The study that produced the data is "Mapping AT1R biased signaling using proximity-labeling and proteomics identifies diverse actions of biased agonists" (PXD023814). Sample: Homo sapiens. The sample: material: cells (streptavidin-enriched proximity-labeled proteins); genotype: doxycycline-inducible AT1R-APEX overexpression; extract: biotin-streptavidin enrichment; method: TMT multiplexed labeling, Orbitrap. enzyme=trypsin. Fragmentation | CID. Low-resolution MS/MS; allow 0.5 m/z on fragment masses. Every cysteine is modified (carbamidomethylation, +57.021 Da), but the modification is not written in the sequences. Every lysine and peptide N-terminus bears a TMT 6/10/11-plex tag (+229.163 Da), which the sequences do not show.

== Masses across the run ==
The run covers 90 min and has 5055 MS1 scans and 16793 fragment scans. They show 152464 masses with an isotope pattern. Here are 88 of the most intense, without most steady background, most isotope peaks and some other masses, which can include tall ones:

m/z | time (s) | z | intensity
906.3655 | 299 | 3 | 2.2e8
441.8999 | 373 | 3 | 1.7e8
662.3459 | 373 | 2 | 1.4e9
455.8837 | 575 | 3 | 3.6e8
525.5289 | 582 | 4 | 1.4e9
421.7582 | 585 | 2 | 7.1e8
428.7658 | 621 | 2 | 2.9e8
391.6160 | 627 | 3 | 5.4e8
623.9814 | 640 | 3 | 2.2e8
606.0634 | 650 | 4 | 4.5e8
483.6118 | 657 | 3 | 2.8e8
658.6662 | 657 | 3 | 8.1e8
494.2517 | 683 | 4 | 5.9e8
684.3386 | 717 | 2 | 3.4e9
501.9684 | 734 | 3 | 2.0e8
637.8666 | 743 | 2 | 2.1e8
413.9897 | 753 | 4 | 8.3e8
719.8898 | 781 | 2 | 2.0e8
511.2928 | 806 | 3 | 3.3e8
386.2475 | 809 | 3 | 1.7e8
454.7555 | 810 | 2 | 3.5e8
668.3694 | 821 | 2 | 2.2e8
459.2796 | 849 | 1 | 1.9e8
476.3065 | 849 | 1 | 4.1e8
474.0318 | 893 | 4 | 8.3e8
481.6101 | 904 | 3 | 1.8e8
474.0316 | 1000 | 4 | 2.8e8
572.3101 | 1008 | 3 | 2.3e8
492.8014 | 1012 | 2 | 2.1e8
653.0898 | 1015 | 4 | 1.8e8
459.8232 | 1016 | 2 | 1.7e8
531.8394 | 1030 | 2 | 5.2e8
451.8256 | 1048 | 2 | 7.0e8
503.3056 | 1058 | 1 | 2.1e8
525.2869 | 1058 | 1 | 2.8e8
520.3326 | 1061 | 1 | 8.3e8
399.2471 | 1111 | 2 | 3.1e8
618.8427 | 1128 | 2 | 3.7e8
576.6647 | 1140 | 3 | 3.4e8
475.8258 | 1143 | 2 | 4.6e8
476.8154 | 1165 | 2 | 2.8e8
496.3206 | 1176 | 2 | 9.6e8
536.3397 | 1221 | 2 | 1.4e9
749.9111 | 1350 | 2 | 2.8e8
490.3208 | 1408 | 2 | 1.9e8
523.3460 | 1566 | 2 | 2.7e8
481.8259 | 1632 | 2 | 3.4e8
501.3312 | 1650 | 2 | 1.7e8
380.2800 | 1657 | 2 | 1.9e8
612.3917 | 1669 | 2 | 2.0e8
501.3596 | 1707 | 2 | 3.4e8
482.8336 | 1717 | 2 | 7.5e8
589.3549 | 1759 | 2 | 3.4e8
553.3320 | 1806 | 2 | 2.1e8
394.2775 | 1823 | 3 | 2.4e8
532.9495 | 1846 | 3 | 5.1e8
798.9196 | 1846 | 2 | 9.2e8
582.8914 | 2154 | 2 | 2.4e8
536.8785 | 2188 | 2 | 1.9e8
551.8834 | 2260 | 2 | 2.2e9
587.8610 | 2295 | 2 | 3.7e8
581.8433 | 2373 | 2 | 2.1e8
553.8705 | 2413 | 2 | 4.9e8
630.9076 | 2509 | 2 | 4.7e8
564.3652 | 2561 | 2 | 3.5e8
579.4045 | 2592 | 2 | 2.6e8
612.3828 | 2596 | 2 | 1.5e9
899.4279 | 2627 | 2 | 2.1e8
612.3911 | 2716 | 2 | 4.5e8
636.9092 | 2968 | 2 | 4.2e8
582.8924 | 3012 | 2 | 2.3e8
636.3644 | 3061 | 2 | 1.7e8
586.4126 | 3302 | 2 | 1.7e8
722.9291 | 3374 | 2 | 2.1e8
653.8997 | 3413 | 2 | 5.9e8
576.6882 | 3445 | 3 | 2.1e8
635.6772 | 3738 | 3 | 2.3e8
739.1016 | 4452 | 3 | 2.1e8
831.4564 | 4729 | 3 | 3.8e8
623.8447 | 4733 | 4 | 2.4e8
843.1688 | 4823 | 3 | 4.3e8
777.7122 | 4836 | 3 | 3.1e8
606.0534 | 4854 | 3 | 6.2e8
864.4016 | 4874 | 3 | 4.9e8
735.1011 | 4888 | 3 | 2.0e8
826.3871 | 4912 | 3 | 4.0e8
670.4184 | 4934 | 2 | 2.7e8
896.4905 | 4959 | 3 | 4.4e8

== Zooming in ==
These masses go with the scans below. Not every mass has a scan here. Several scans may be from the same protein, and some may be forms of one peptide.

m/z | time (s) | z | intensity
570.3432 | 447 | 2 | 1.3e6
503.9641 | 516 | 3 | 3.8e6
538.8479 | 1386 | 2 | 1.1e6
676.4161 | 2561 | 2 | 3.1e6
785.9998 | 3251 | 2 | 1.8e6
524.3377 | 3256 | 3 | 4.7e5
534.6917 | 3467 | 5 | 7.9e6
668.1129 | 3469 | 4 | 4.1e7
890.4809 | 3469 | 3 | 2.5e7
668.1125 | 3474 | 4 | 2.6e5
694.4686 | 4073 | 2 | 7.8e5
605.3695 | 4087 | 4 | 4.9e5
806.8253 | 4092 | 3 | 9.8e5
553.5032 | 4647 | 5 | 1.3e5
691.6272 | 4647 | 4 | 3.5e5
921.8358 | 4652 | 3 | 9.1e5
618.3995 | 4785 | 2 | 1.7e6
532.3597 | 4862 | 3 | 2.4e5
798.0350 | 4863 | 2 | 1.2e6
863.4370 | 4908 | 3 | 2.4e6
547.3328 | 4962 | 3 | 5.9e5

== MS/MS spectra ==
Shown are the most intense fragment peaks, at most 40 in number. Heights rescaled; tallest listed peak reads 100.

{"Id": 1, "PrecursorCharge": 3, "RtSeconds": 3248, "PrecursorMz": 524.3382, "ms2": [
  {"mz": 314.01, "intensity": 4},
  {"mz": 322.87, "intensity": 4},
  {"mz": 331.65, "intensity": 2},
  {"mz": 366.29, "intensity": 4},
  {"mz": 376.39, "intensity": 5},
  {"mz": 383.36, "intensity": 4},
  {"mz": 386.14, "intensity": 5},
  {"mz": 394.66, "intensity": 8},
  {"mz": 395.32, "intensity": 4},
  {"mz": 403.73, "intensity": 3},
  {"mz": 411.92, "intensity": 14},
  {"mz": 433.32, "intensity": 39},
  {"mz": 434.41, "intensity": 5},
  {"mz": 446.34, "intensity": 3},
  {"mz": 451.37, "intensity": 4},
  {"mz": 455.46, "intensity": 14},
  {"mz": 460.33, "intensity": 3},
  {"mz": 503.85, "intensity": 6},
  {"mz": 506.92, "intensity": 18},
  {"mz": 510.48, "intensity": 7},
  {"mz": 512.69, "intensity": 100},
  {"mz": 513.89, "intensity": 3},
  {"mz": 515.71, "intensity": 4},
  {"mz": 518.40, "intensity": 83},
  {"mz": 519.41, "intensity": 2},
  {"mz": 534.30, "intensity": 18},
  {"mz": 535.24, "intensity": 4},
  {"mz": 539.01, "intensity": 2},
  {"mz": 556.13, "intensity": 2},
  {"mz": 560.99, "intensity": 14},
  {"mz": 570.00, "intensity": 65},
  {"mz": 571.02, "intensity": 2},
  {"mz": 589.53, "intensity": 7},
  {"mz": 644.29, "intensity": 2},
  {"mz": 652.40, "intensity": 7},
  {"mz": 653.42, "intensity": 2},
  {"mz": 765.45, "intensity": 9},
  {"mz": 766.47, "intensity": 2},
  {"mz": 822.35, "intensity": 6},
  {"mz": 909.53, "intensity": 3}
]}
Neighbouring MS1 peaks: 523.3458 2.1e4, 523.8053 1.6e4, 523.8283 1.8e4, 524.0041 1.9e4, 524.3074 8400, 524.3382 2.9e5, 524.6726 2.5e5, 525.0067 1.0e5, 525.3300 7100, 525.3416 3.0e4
Matched peaks: 376.39 (y1) | 433.32 (y2) | 534.30 (y3) | 403.73 (y6^2) | 460.33 (y7^2) | 652.40 (b4) | 765.45 (b5) | 383.36 (b5^2) | 411.92 (b6^2) | 909.53 (b7) | 455.46 (b7^2) | 570.00 (b9^2) | 560.99 (b9-H2O^2) | 518.40 (parent-H2O^3) | 434.41 (y2 iso1) | 653.42 (b4 iso1) | 766.47 (b5 iso1)
Ranked matches:
- ILPVLGSQTGK (confidence 0.99)
Protein: Dual specificity protein phosphatase 12 (DUSP12, Q9UNI6)

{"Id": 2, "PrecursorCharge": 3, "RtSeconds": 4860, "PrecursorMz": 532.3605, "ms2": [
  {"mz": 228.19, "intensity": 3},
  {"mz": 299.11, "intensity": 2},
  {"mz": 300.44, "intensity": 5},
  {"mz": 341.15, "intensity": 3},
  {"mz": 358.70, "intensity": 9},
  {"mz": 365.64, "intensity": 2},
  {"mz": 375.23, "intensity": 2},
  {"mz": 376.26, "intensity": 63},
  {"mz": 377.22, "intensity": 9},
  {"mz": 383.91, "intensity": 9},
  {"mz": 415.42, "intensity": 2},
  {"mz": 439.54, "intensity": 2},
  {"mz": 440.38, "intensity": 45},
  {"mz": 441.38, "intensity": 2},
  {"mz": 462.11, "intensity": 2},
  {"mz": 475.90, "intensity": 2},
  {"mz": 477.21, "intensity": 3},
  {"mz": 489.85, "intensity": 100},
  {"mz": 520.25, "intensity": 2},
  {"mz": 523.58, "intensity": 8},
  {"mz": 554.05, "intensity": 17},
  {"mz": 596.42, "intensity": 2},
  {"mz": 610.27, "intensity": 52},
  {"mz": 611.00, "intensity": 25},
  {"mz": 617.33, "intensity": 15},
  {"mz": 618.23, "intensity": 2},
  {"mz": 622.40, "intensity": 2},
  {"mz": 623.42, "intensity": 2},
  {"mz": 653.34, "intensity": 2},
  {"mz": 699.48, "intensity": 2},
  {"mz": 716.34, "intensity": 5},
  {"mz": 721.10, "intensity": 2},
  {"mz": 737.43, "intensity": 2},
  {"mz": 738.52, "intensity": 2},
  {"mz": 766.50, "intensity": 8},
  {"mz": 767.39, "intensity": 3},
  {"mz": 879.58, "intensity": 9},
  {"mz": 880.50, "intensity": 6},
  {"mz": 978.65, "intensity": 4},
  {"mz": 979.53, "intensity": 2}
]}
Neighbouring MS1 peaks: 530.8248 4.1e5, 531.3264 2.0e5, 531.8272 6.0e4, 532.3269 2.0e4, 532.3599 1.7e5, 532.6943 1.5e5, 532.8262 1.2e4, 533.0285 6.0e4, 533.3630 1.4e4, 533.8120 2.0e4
Matched peaks: 376.26 (y1) | 617.33 (y3) | 716.34 (y4) | 358.70 (y4^2) | 415.42 (y5^2) | 653.34 (b4) | 766.50 (b5) | 383.91 (b5^2) | 879.58 (b6) | 978.65 (b7) | 489.85 (b7^2) | 554.05 (b8^2) | 610.27 (b9^2) | 440.38 (b2 or b6^2) | 377.22 (y1 iso1) | 618.23 (y3 iso1) | 767.39 (b5 iso1) | 880.50 (b6 iso1) | 979.53 (b7 iso1)
Ranked matches:
- LPNVLIVQLK (confidence 0.99)
Protein: Ubiquitin carboxyl-terminal hydrolase 19 (USP19, O94966)

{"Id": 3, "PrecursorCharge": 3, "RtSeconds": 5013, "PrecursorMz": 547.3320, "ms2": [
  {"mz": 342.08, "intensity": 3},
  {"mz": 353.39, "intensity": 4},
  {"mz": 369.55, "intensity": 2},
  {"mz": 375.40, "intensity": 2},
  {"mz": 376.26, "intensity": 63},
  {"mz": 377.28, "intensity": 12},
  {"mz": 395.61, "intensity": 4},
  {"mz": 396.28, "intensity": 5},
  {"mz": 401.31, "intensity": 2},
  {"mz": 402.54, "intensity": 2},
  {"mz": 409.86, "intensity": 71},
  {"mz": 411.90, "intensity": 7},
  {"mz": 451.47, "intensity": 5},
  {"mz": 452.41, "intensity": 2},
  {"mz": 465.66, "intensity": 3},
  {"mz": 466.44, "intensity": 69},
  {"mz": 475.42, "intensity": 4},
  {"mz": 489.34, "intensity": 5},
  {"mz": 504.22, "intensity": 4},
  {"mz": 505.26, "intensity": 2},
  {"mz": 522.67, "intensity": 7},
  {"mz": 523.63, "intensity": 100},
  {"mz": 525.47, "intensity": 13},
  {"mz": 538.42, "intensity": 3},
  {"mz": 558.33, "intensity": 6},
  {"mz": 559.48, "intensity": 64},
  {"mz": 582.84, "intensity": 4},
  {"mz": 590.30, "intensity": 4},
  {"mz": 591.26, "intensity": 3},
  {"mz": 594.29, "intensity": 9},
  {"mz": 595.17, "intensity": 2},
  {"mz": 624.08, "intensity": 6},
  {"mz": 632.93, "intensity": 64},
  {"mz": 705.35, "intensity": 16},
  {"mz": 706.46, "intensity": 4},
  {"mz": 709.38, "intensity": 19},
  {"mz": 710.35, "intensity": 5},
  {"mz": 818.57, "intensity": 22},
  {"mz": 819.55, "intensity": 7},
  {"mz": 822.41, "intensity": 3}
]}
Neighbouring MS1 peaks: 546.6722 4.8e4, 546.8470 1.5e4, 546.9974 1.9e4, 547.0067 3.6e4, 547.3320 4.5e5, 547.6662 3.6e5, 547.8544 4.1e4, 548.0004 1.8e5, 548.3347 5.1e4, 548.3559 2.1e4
Matched peaks: 376.26 (y1) | 594.29 (y3) | 709.38 (y4) | 822.41 (y5) | 411.90 (y5^2) | 558.33 (b3) | 705.35 (b4) | 818.57 (b5) | 409.86 (b5^2) | 466.44 (b6^2) | 559.48 (b8^2) | 632.93 (b9^2) | 523.63 (b7^2 or y2) | 377.28 (y1 iso1) | 595.17 (y3 iso1) | 706.46 (b4 iso1) | 710.35 (y4 iso1) | 819.55 (b5 iso1)
Ranked matches:
- SLQFIIDAFK (confidence 0.99)
Protein: Pumilio homolog 1 (PUM1, Q14671) (or a close relative)

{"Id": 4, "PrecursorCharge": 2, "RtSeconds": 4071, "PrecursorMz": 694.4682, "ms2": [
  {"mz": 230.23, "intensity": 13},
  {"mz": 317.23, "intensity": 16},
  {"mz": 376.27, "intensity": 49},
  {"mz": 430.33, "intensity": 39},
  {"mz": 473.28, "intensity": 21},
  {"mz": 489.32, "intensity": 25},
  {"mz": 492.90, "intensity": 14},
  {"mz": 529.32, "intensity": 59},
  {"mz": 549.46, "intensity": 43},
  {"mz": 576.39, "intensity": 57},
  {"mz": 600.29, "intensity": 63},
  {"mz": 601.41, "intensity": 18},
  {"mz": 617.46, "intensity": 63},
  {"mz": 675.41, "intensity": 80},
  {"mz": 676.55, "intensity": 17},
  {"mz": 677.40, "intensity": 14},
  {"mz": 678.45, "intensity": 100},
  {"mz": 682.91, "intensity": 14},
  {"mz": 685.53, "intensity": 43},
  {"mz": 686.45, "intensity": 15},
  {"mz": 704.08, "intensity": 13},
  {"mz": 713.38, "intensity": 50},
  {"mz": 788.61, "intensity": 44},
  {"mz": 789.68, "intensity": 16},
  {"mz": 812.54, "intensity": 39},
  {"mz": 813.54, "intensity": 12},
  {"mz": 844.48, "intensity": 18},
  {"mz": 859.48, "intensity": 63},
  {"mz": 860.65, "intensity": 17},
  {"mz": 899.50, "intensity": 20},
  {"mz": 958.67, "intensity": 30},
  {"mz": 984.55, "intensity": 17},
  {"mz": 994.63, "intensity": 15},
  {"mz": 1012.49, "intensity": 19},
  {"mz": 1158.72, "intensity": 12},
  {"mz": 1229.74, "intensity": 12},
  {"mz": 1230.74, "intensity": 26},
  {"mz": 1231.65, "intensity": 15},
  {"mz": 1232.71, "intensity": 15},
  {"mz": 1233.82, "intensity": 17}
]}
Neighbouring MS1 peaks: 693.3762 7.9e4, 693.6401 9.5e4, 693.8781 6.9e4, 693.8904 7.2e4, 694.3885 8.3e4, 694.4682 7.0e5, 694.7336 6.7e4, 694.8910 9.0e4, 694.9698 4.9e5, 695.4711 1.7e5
Matched peaks: 376.27 (y1) | 489.32 (y2) | 576.39 (y3) | 675.41 (y4) | 788.61 (y5) | 859.48 (y6) | 958.67 (y7) | 317.23 (b1) | 529.32 (b3) | 600.29 (b4) | 713.38 (b5) | 812.54 (b6) | 899.50 (b7) | 1012.49 (b8) | 994.63 (b8-H2O) | 430.33 (b2 or y6^2) | 685.53 (parent-H2O^2) | 601.41 (b4 iso1) | 676.55 (y4 iso1) | 789.68 (y5 iso1) | 813.54 (b6 iso1) | 860.65 (y6 iso1)
Ranked matches:
- SLVAIVSLK (confidence 0.99)
Protein: WD repeat domain phosphoinositide-interacting protein 2 (WIPI2, Q9Y4P8)

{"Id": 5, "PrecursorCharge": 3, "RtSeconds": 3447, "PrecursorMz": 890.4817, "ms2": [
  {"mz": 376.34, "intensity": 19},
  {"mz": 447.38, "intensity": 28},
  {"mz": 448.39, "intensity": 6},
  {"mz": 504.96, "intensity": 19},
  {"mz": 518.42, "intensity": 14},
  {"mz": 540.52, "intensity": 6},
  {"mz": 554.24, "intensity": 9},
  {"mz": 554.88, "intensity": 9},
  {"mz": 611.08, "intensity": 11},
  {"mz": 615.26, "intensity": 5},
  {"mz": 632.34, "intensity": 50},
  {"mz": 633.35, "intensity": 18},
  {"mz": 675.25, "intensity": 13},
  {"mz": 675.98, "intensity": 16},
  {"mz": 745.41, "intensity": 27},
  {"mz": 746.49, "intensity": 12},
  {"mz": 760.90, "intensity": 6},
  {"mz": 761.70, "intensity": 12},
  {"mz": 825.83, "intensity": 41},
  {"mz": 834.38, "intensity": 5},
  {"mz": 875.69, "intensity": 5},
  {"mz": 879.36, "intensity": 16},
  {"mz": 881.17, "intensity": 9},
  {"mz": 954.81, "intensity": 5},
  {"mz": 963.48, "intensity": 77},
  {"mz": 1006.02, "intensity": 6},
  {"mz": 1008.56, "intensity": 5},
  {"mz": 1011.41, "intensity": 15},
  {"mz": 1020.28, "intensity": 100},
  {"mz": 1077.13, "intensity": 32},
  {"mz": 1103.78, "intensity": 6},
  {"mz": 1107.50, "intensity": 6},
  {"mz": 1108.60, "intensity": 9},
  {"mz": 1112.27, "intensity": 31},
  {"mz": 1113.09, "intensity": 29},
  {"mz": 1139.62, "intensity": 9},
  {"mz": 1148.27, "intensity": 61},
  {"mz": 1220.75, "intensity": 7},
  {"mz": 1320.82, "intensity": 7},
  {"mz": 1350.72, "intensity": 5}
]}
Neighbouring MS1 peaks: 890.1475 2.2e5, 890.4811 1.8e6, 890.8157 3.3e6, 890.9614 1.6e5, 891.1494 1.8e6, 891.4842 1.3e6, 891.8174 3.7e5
Matched peaks: 376.34 (y1) | 518.42 (y3) | 632.34 (y4) | 745.41 (y5) | 1320.82 (y10) | 1008.56 (b7) | 504.96 (b7^2) | 1107.50 (b8) | 554.24 (b8^2) | 1220.75 (b9) | 611.08 (b9^2) | 675.25 (b10^2) | 760.90 (b12^2) | 825.83 (b13^2) | 963.48 (b15^2) | 1112.27 (b18^2) | 615.26 (y4-NH3) | 447.38 (y2 or b6^2) | 633.35 (y4 iso1) | 746.49 (y5 iso1)
Ranked matches:
- LGEHNIDVLEGNEQFINAAK (confidence 0.99)
Protein: Trypsin (P00761, Sus scrofa), a common contaminant

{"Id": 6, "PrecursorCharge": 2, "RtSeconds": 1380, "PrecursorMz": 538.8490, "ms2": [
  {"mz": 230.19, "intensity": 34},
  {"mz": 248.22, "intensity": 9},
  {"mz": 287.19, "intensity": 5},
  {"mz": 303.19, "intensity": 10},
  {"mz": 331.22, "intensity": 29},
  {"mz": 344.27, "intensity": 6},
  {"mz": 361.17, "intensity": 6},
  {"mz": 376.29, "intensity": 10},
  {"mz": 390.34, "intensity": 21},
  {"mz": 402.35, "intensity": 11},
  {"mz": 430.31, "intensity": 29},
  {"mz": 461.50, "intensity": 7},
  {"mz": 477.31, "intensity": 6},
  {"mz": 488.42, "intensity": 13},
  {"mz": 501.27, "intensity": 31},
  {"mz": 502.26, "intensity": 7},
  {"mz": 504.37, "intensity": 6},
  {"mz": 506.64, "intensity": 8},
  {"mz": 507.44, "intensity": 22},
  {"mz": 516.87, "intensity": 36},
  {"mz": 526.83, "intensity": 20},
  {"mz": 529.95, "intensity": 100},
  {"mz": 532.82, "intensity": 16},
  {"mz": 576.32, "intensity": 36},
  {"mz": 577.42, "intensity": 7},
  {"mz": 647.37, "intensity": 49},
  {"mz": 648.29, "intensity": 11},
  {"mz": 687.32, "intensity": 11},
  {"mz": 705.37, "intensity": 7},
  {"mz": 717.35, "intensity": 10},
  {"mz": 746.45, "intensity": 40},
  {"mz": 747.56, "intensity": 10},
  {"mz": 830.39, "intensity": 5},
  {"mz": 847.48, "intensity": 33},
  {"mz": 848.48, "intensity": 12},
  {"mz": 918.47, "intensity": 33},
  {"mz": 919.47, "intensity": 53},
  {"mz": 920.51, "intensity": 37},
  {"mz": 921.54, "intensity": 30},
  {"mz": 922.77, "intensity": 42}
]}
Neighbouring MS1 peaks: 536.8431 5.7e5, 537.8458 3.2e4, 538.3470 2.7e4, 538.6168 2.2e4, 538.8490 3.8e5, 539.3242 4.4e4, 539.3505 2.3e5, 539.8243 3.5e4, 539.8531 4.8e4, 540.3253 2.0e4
Matched peaks: nothing assigned
Ranked matches: unknown

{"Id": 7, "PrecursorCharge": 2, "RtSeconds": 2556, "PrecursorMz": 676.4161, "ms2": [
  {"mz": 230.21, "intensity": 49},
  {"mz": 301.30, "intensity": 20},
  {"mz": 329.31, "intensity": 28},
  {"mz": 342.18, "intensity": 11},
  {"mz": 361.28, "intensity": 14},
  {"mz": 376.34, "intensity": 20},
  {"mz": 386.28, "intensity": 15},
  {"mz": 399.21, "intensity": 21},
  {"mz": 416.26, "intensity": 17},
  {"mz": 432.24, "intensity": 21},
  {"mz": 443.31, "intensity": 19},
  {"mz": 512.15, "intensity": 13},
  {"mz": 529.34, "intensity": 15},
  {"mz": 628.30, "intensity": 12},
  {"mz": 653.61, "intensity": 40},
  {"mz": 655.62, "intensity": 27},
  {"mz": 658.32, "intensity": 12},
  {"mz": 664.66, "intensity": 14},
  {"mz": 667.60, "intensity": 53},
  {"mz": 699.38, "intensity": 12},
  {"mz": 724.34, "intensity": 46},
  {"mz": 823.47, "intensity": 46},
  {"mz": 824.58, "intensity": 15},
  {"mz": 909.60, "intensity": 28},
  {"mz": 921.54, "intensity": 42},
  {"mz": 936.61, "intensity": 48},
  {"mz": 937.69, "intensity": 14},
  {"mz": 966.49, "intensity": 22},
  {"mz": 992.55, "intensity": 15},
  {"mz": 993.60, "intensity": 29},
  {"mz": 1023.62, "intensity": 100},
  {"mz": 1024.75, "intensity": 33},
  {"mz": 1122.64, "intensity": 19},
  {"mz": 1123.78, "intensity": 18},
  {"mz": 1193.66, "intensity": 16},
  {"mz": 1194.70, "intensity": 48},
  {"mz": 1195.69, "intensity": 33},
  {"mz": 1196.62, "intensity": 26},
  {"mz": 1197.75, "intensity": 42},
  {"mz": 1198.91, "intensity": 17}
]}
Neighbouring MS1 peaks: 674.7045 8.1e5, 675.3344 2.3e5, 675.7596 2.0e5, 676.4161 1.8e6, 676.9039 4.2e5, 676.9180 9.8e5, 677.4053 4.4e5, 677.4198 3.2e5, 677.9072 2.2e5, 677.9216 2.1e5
Matched peaks: 416.26 (y4) | 529.34 (y5) | 628.30 (y6) | 699.38 (y7) | 909.60 (y9) | 966.49 (y10) | 1023.62 (y11) | 329.31 (b1) | 386.28 (b2) | 443.31 (b3) | 653.61 (b5) | 724.34 (b6) | 823.47 (b7) | 936.61 (b8) | 993.60 (b9) | 342.18 (y3-NH3) | 399.21 (y4-NH3) | 301.30 (a1) | 667.60 (parent-H2O^2) | 824.58 (b7 iso1) | 937.69 (b8 iso1) | 1024.75 (y11 iso1)
Ranked matches:
- VGGPLAVLGPSR (confidence 0.99)
Protein: SH2B adapter protein 1 (SH2B1, Q9NRF2)

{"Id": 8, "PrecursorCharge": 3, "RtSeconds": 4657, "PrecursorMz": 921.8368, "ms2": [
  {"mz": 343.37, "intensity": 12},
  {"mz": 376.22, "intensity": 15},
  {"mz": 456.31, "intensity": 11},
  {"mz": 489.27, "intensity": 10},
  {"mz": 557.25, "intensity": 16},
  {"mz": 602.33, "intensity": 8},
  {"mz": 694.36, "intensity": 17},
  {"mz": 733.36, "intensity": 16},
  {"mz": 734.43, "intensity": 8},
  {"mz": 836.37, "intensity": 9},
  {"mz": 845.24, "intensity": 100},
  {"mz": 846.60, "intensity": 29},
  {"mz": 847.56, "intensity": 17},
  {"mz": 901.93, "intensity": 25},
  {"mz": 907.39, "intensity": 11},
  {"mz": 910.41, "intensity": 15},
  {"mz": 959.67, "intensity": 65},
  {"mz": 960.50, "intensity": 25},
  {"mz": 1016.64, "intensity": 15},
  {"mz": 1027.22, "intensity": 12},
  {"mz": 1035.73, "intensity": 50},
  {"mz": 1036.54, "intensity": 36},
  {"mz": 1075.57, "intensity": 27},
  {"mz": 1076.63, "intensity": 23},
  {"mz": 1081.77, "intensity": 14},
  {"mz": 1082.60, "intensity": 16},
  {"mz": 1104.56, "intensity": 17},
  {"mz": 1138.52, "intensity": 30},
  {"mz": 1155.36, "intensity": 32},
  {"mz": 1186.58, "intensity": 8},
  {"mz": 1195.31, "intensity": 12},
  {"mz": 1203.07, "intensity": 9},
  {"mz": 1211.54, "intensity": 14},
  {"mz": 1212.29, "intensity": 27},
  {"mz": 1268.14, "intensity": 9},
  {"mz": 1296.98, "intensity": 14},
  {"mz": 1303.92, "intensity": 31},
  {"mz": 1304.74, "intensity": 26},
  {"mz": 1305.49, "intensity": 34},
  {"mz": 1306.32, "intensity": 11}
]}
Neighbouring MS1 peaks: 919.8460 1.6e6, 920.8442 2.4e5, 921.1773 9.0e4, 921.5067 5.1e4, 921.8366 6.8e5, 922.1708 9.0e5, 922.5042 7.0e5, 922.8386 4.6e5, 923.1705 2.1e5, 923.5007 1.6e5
Matched peaks: 376.22 (y1) | 489.27 (y2) | 602.33 (y3) | 733.36 (y4) | 846.60 (y5) | 1075.57 (y7) | 1035.73 (y16^2) | 1211.54 (y19^2) | 456.31 (b2) | 557.25 (b3) | 694.36 (b4) | 845.24 (b13^2) | 901.93 (b14^2) | 959.67 (b15^2) | 1081.77 (b17^2) | 1186.58 (b19-NH3^2) | 836.37 (b13-NH3^2 or b13-H2O^2) | 1138.52 (b18^2 or a8) | 734.43 (y4 iso1) | 847.56 (y5 iso1) | 1076.63 (y7 iso1)
Ranked matches:
- IITHPNFNGNTLDNDIMLIK plus a sodium ion in place of a proton (+21.982 Da), site not determined (confidence 0.90)
Protein: Trypsin (P00761, Sus scrofa), a common contaminant

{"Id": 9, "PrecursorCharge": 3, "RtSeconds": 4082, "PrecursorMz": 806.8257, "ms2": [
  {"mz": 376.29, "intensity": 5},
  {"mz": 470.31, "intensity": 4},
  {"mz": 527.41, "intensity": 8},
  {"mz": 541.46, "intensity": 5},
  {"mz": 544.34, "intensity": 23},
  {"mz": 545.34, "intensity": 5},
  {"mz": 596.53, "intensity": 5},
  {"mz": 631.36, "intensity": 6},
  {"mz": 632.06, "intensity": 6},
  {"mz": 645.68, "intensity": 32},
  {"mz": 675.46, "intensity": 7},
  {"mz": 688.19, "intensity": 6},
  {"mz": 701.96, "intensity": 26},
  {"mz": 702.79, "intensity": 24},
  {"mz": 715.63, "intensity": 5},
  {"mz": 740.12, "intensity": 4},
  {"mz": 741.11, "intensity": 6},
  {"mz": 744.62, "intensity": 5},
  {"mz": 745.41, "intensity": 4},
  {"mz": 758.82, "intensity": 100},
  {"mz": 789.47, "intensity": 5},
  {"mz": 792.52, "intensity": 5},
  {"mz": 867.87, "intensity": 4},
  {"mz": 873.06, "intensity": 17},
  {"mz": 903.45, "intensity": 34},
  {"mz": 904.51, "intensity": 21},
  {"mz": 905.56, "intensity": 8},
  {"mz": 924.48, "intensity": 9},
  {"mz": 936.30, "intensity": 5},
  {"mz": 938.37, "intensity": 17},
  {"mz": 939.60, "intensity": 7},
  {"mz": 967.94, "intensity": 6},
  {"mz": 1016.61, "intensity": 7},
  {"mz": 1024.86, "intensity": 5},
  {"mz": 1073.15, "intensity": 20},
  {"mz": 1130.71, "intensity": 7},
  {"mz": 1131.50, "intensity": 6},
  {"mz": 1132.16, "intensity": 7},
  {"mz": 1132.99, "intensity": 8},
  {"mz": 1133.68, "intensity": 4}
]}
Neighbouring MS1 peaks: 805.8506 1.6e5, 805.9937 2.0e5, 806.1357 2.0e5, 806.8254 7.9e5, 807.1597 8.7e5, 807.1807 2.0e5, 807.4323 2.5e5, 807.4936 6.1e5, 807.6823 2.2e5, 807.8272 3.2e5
Matched peaks: 376.29 (y1) | 544.34 (y3) | 675.46 (y4) | 903.45 (y6) | 1016.61 (y7) | 470.31 (b5^2) | 1133.68 (b7) | 701.96 (b10^2) | 758.82 (b11^2) | 938.37 (b14^2) | 527.41 (y3-NH3) | 789.47 (y5-NH3) | 645.68 (b9^2 or y14^3) | 545.34 (y3 iso1) | 904.51 (y6 iso1)
Ranked matches:
- GPTPKPPGVILPMMPAK (confidence 0.99)
Protein: SH3 and PX domain-containing protein 2B (SH3PXD2B, A1X283)

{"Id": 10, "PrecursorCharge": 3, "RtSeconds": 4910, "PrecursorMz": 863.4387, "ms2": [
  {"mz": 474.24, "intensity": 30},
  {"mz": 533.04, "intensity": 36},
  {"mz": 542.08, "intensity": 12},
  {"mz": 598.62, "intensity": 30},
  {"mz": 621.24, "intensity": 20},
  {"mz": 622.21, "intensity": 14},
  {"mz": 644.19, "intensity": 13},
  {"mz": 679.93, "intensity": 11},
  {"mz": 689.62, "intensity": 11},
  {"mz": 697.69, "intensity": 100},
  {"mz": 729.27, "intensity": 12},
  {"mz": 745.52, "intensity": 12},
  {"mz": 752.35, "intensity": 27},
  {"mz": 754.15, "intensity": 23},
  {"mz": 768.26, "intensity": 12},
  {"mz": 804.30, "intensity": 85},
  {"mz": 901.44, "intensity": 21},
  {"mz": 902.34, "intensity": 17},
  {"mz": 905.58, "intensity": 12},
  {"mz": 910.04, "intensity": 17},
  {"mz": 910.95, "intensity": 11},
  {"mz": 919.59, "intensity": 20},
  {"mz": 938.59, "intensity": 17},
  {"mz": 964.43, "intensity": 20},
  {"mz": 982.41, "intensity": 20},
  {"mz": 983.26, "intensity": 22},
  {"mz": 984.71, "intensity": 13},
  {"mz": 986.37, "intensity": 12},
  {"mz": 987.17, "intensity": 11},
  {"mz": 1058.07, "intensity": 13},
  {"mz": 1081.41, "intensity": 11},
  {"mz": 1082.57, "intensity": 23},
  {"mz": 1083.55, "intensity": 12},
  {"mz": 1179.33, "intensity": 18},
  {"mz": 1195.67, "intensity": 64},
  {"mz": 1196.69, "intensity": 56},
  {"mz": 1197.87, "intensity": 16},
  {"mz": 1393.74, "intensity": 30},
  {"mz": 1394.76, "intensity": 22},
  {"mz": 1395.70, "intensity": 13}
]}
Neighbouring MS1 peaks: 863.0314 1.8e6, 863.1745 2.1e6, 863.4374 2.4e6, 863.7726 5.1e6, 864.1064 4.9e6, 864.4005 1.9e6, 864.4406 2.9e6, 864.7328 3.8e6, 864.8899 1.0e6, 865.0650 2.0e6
Matched peaks: 474.24 (y4) | 621.24 (y5) | 752.35 (y6) | 982.41 (y8) | 1081.41 (y9) | 1393.74 (y12) | 697.69 (y12^2) | 754.15 (y13^2) | 919.59 (b7) | 1082.57 (b8) | 1195.67 (b9) | 598.62 (b9^2) | 804.30 (b13^2) | 984.71 (b16^2) | 1058.07 (b17^2) | 1179.33 (b19^2) | 901.44 (b7-H2O) | 910.04 (b15-H2O^2) | 745.52 (b12-H2O^2 or y13-NH3^2) | 1083.55 (b8 iso1) | 1196.69 (b9 iso1) | 1394.76 (y12 iso1)
Ranked matches:
- VLMASTSYLPSQVTEMFNQGR (confidence 0.90)
Protein: WD repeat domain phosphoinositide-interacting protein 2 (WIPI2, Q9Y4P8)

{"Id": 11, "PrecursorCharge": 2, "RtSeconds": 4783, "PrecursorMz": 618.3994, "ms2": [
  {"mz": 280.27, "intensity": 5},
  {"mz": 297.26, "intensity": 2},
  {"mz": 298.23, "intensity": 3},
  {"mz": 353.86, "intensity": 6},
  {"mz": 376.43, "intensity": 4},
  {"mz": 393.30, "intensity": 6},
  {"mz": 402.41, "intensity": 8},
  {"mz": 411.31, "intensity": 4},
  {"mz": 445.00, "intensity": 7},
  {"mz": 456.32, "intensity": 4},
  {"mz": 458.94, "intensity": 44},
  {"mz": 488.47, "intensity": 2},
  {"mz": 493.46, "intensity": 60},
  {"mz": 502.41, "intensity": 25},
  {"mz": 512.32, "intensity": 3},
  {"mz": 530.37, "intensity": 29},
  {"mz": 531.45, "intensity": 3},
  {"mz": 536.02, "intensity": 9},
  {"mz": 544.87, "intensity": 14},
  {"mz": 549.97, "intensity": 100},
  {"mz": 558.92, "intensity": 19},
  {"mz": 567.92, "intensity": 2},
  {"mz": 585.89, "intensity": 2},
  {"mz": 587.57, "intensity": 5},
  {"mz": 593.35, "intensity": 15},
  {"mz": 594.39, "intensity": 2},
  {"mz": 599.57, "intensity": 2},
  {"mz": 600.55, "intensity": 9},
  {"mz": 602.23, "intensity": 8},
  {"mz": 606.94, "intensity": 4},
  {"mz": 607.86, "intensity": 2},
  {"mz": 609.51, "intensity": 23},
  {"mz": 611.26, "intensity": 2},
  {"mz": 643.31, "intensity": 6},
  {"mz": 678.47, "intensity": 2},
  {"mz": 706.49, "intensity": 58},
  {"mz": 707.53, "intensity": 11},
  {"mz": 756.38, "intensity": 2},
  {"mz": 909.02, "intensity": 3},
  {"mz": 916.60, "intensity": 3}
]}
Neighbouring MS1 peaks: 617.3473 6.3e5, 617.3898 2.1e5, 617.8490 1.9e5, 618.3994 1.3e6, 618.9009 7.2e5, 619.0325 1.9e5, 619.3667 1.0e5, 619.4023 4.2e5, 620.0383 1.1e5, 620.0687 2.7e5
Matched peaks: 530.37 (y5) | 643.31 (y6) | 456.32 (b2) | 593.35 (b3) | 706.49 (b4) | 402.41 (b5^2) | 916.60 (b6) | 458.94 (b6^2) | 502.41 (b7^2) | 558.92 (b8^2) | 512.32 (y5-H2O) | 493.46 (b7-H2O^2) | 549.97 (b8-H2O^2) | 678.47 (a4) | 609.51 (parent-H2O^2) | 531.45 (y5 iso1) | 594.39 (b3 iso1) | 707.53 (b4 iso1)
Ranked matches:
- LLHLPLSLT (confidence 0.99)
Protein: Leucine-rich repeat-containing protein 1 (LRRC1, Q9BTT6)

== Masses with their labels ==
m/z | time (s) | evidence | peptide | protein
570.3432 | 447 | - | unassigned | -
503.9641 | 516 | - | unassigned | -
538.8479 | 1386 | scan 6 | unassigned | -
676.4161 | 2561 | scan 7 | VGGPLAVLGPSR | SH2B1
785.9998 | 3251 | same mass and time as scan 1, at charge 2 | ILPVLGSQTGK | DUSP12
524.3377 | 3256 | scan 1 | ILPVLGSQTGK | DUSP12
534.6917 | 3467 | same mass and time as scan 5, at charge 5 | LGEHNIDVLEGNEQFINAAK | Trypsin (P00761) of Sus scrofa, a contaminant
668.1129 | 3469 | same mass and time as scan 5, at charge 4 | LGEHNIDVLEGNEQFINAAK | Trypsin (P00761) of Sus scrofa, a contaminant
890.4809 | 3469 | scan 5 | LGEHNIDVLEGNEQFINAAK | Trypsin (P00761) of Sus scrofa, a contaminant
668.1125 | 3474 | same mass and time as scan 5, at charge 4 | LGEHNIDVLEGNEQFINAAK | Trypsin (P00761) of Sus scrofa, a contaminant
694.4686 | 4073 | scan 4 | SLVAIVSLK | WIPI2
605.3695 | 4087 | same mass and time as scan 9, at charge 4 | GPTPKPPGVILPMMPAK | SH3PXD2B
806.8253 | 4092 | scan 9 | GPTPKPPGVILPMMPAK | SH3PXD2B
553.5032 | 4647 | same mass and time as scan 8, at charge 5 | IITHPNFNGNTLDNDIMLIK with a sodium ion in place of a proton (+21.982 Da); the site is not settled | Trypsin (P00761) of Sus scrofa, a contaminant
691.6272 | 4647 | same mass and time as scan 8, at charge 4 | IITHPNFNGNTLDNDIMLIK with a sodium ion in place of a proton (+21.982 Da) (unlocalised) | Trypsin (P00761) of Sus scrofa, a contaminant
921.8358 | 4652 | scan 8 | IITHPNFNGNTLDNDIMLIK + a sodium ion in place of a proton (+21.982 Da) (site open) | Trypsin (P00761) of Sus scrofa, a contaminant
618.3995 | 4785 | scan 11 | LLHLPLSLT | LRRC1
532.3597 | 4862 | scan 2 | LPNVLIVQLK | USP19
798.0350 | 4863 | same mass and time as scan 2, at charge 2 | LPNVLIVQLK | USP19
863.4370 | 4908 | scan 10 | VLMASTSYLPSQVTEMFNQGR | WIPI2
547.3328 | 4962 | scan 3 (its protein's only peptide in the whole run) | SLQFIIDAFK | PUM1 (or a close relative) (rests on one peptide)

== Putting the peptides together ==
- Scans 4 and 10: 2 peptides of WD repeat domain phosphoinositide-interacting protein 2 (WIPI2, Q9Y4P8). These scans cover residues 86-94 and 298-318 of its 454 residues.
- Scans 5 and 8: 2 peptides of Trypsin (P00761, Sus scrofa), a common contaminant. These scans cover residues 58-97 of its 231 residues.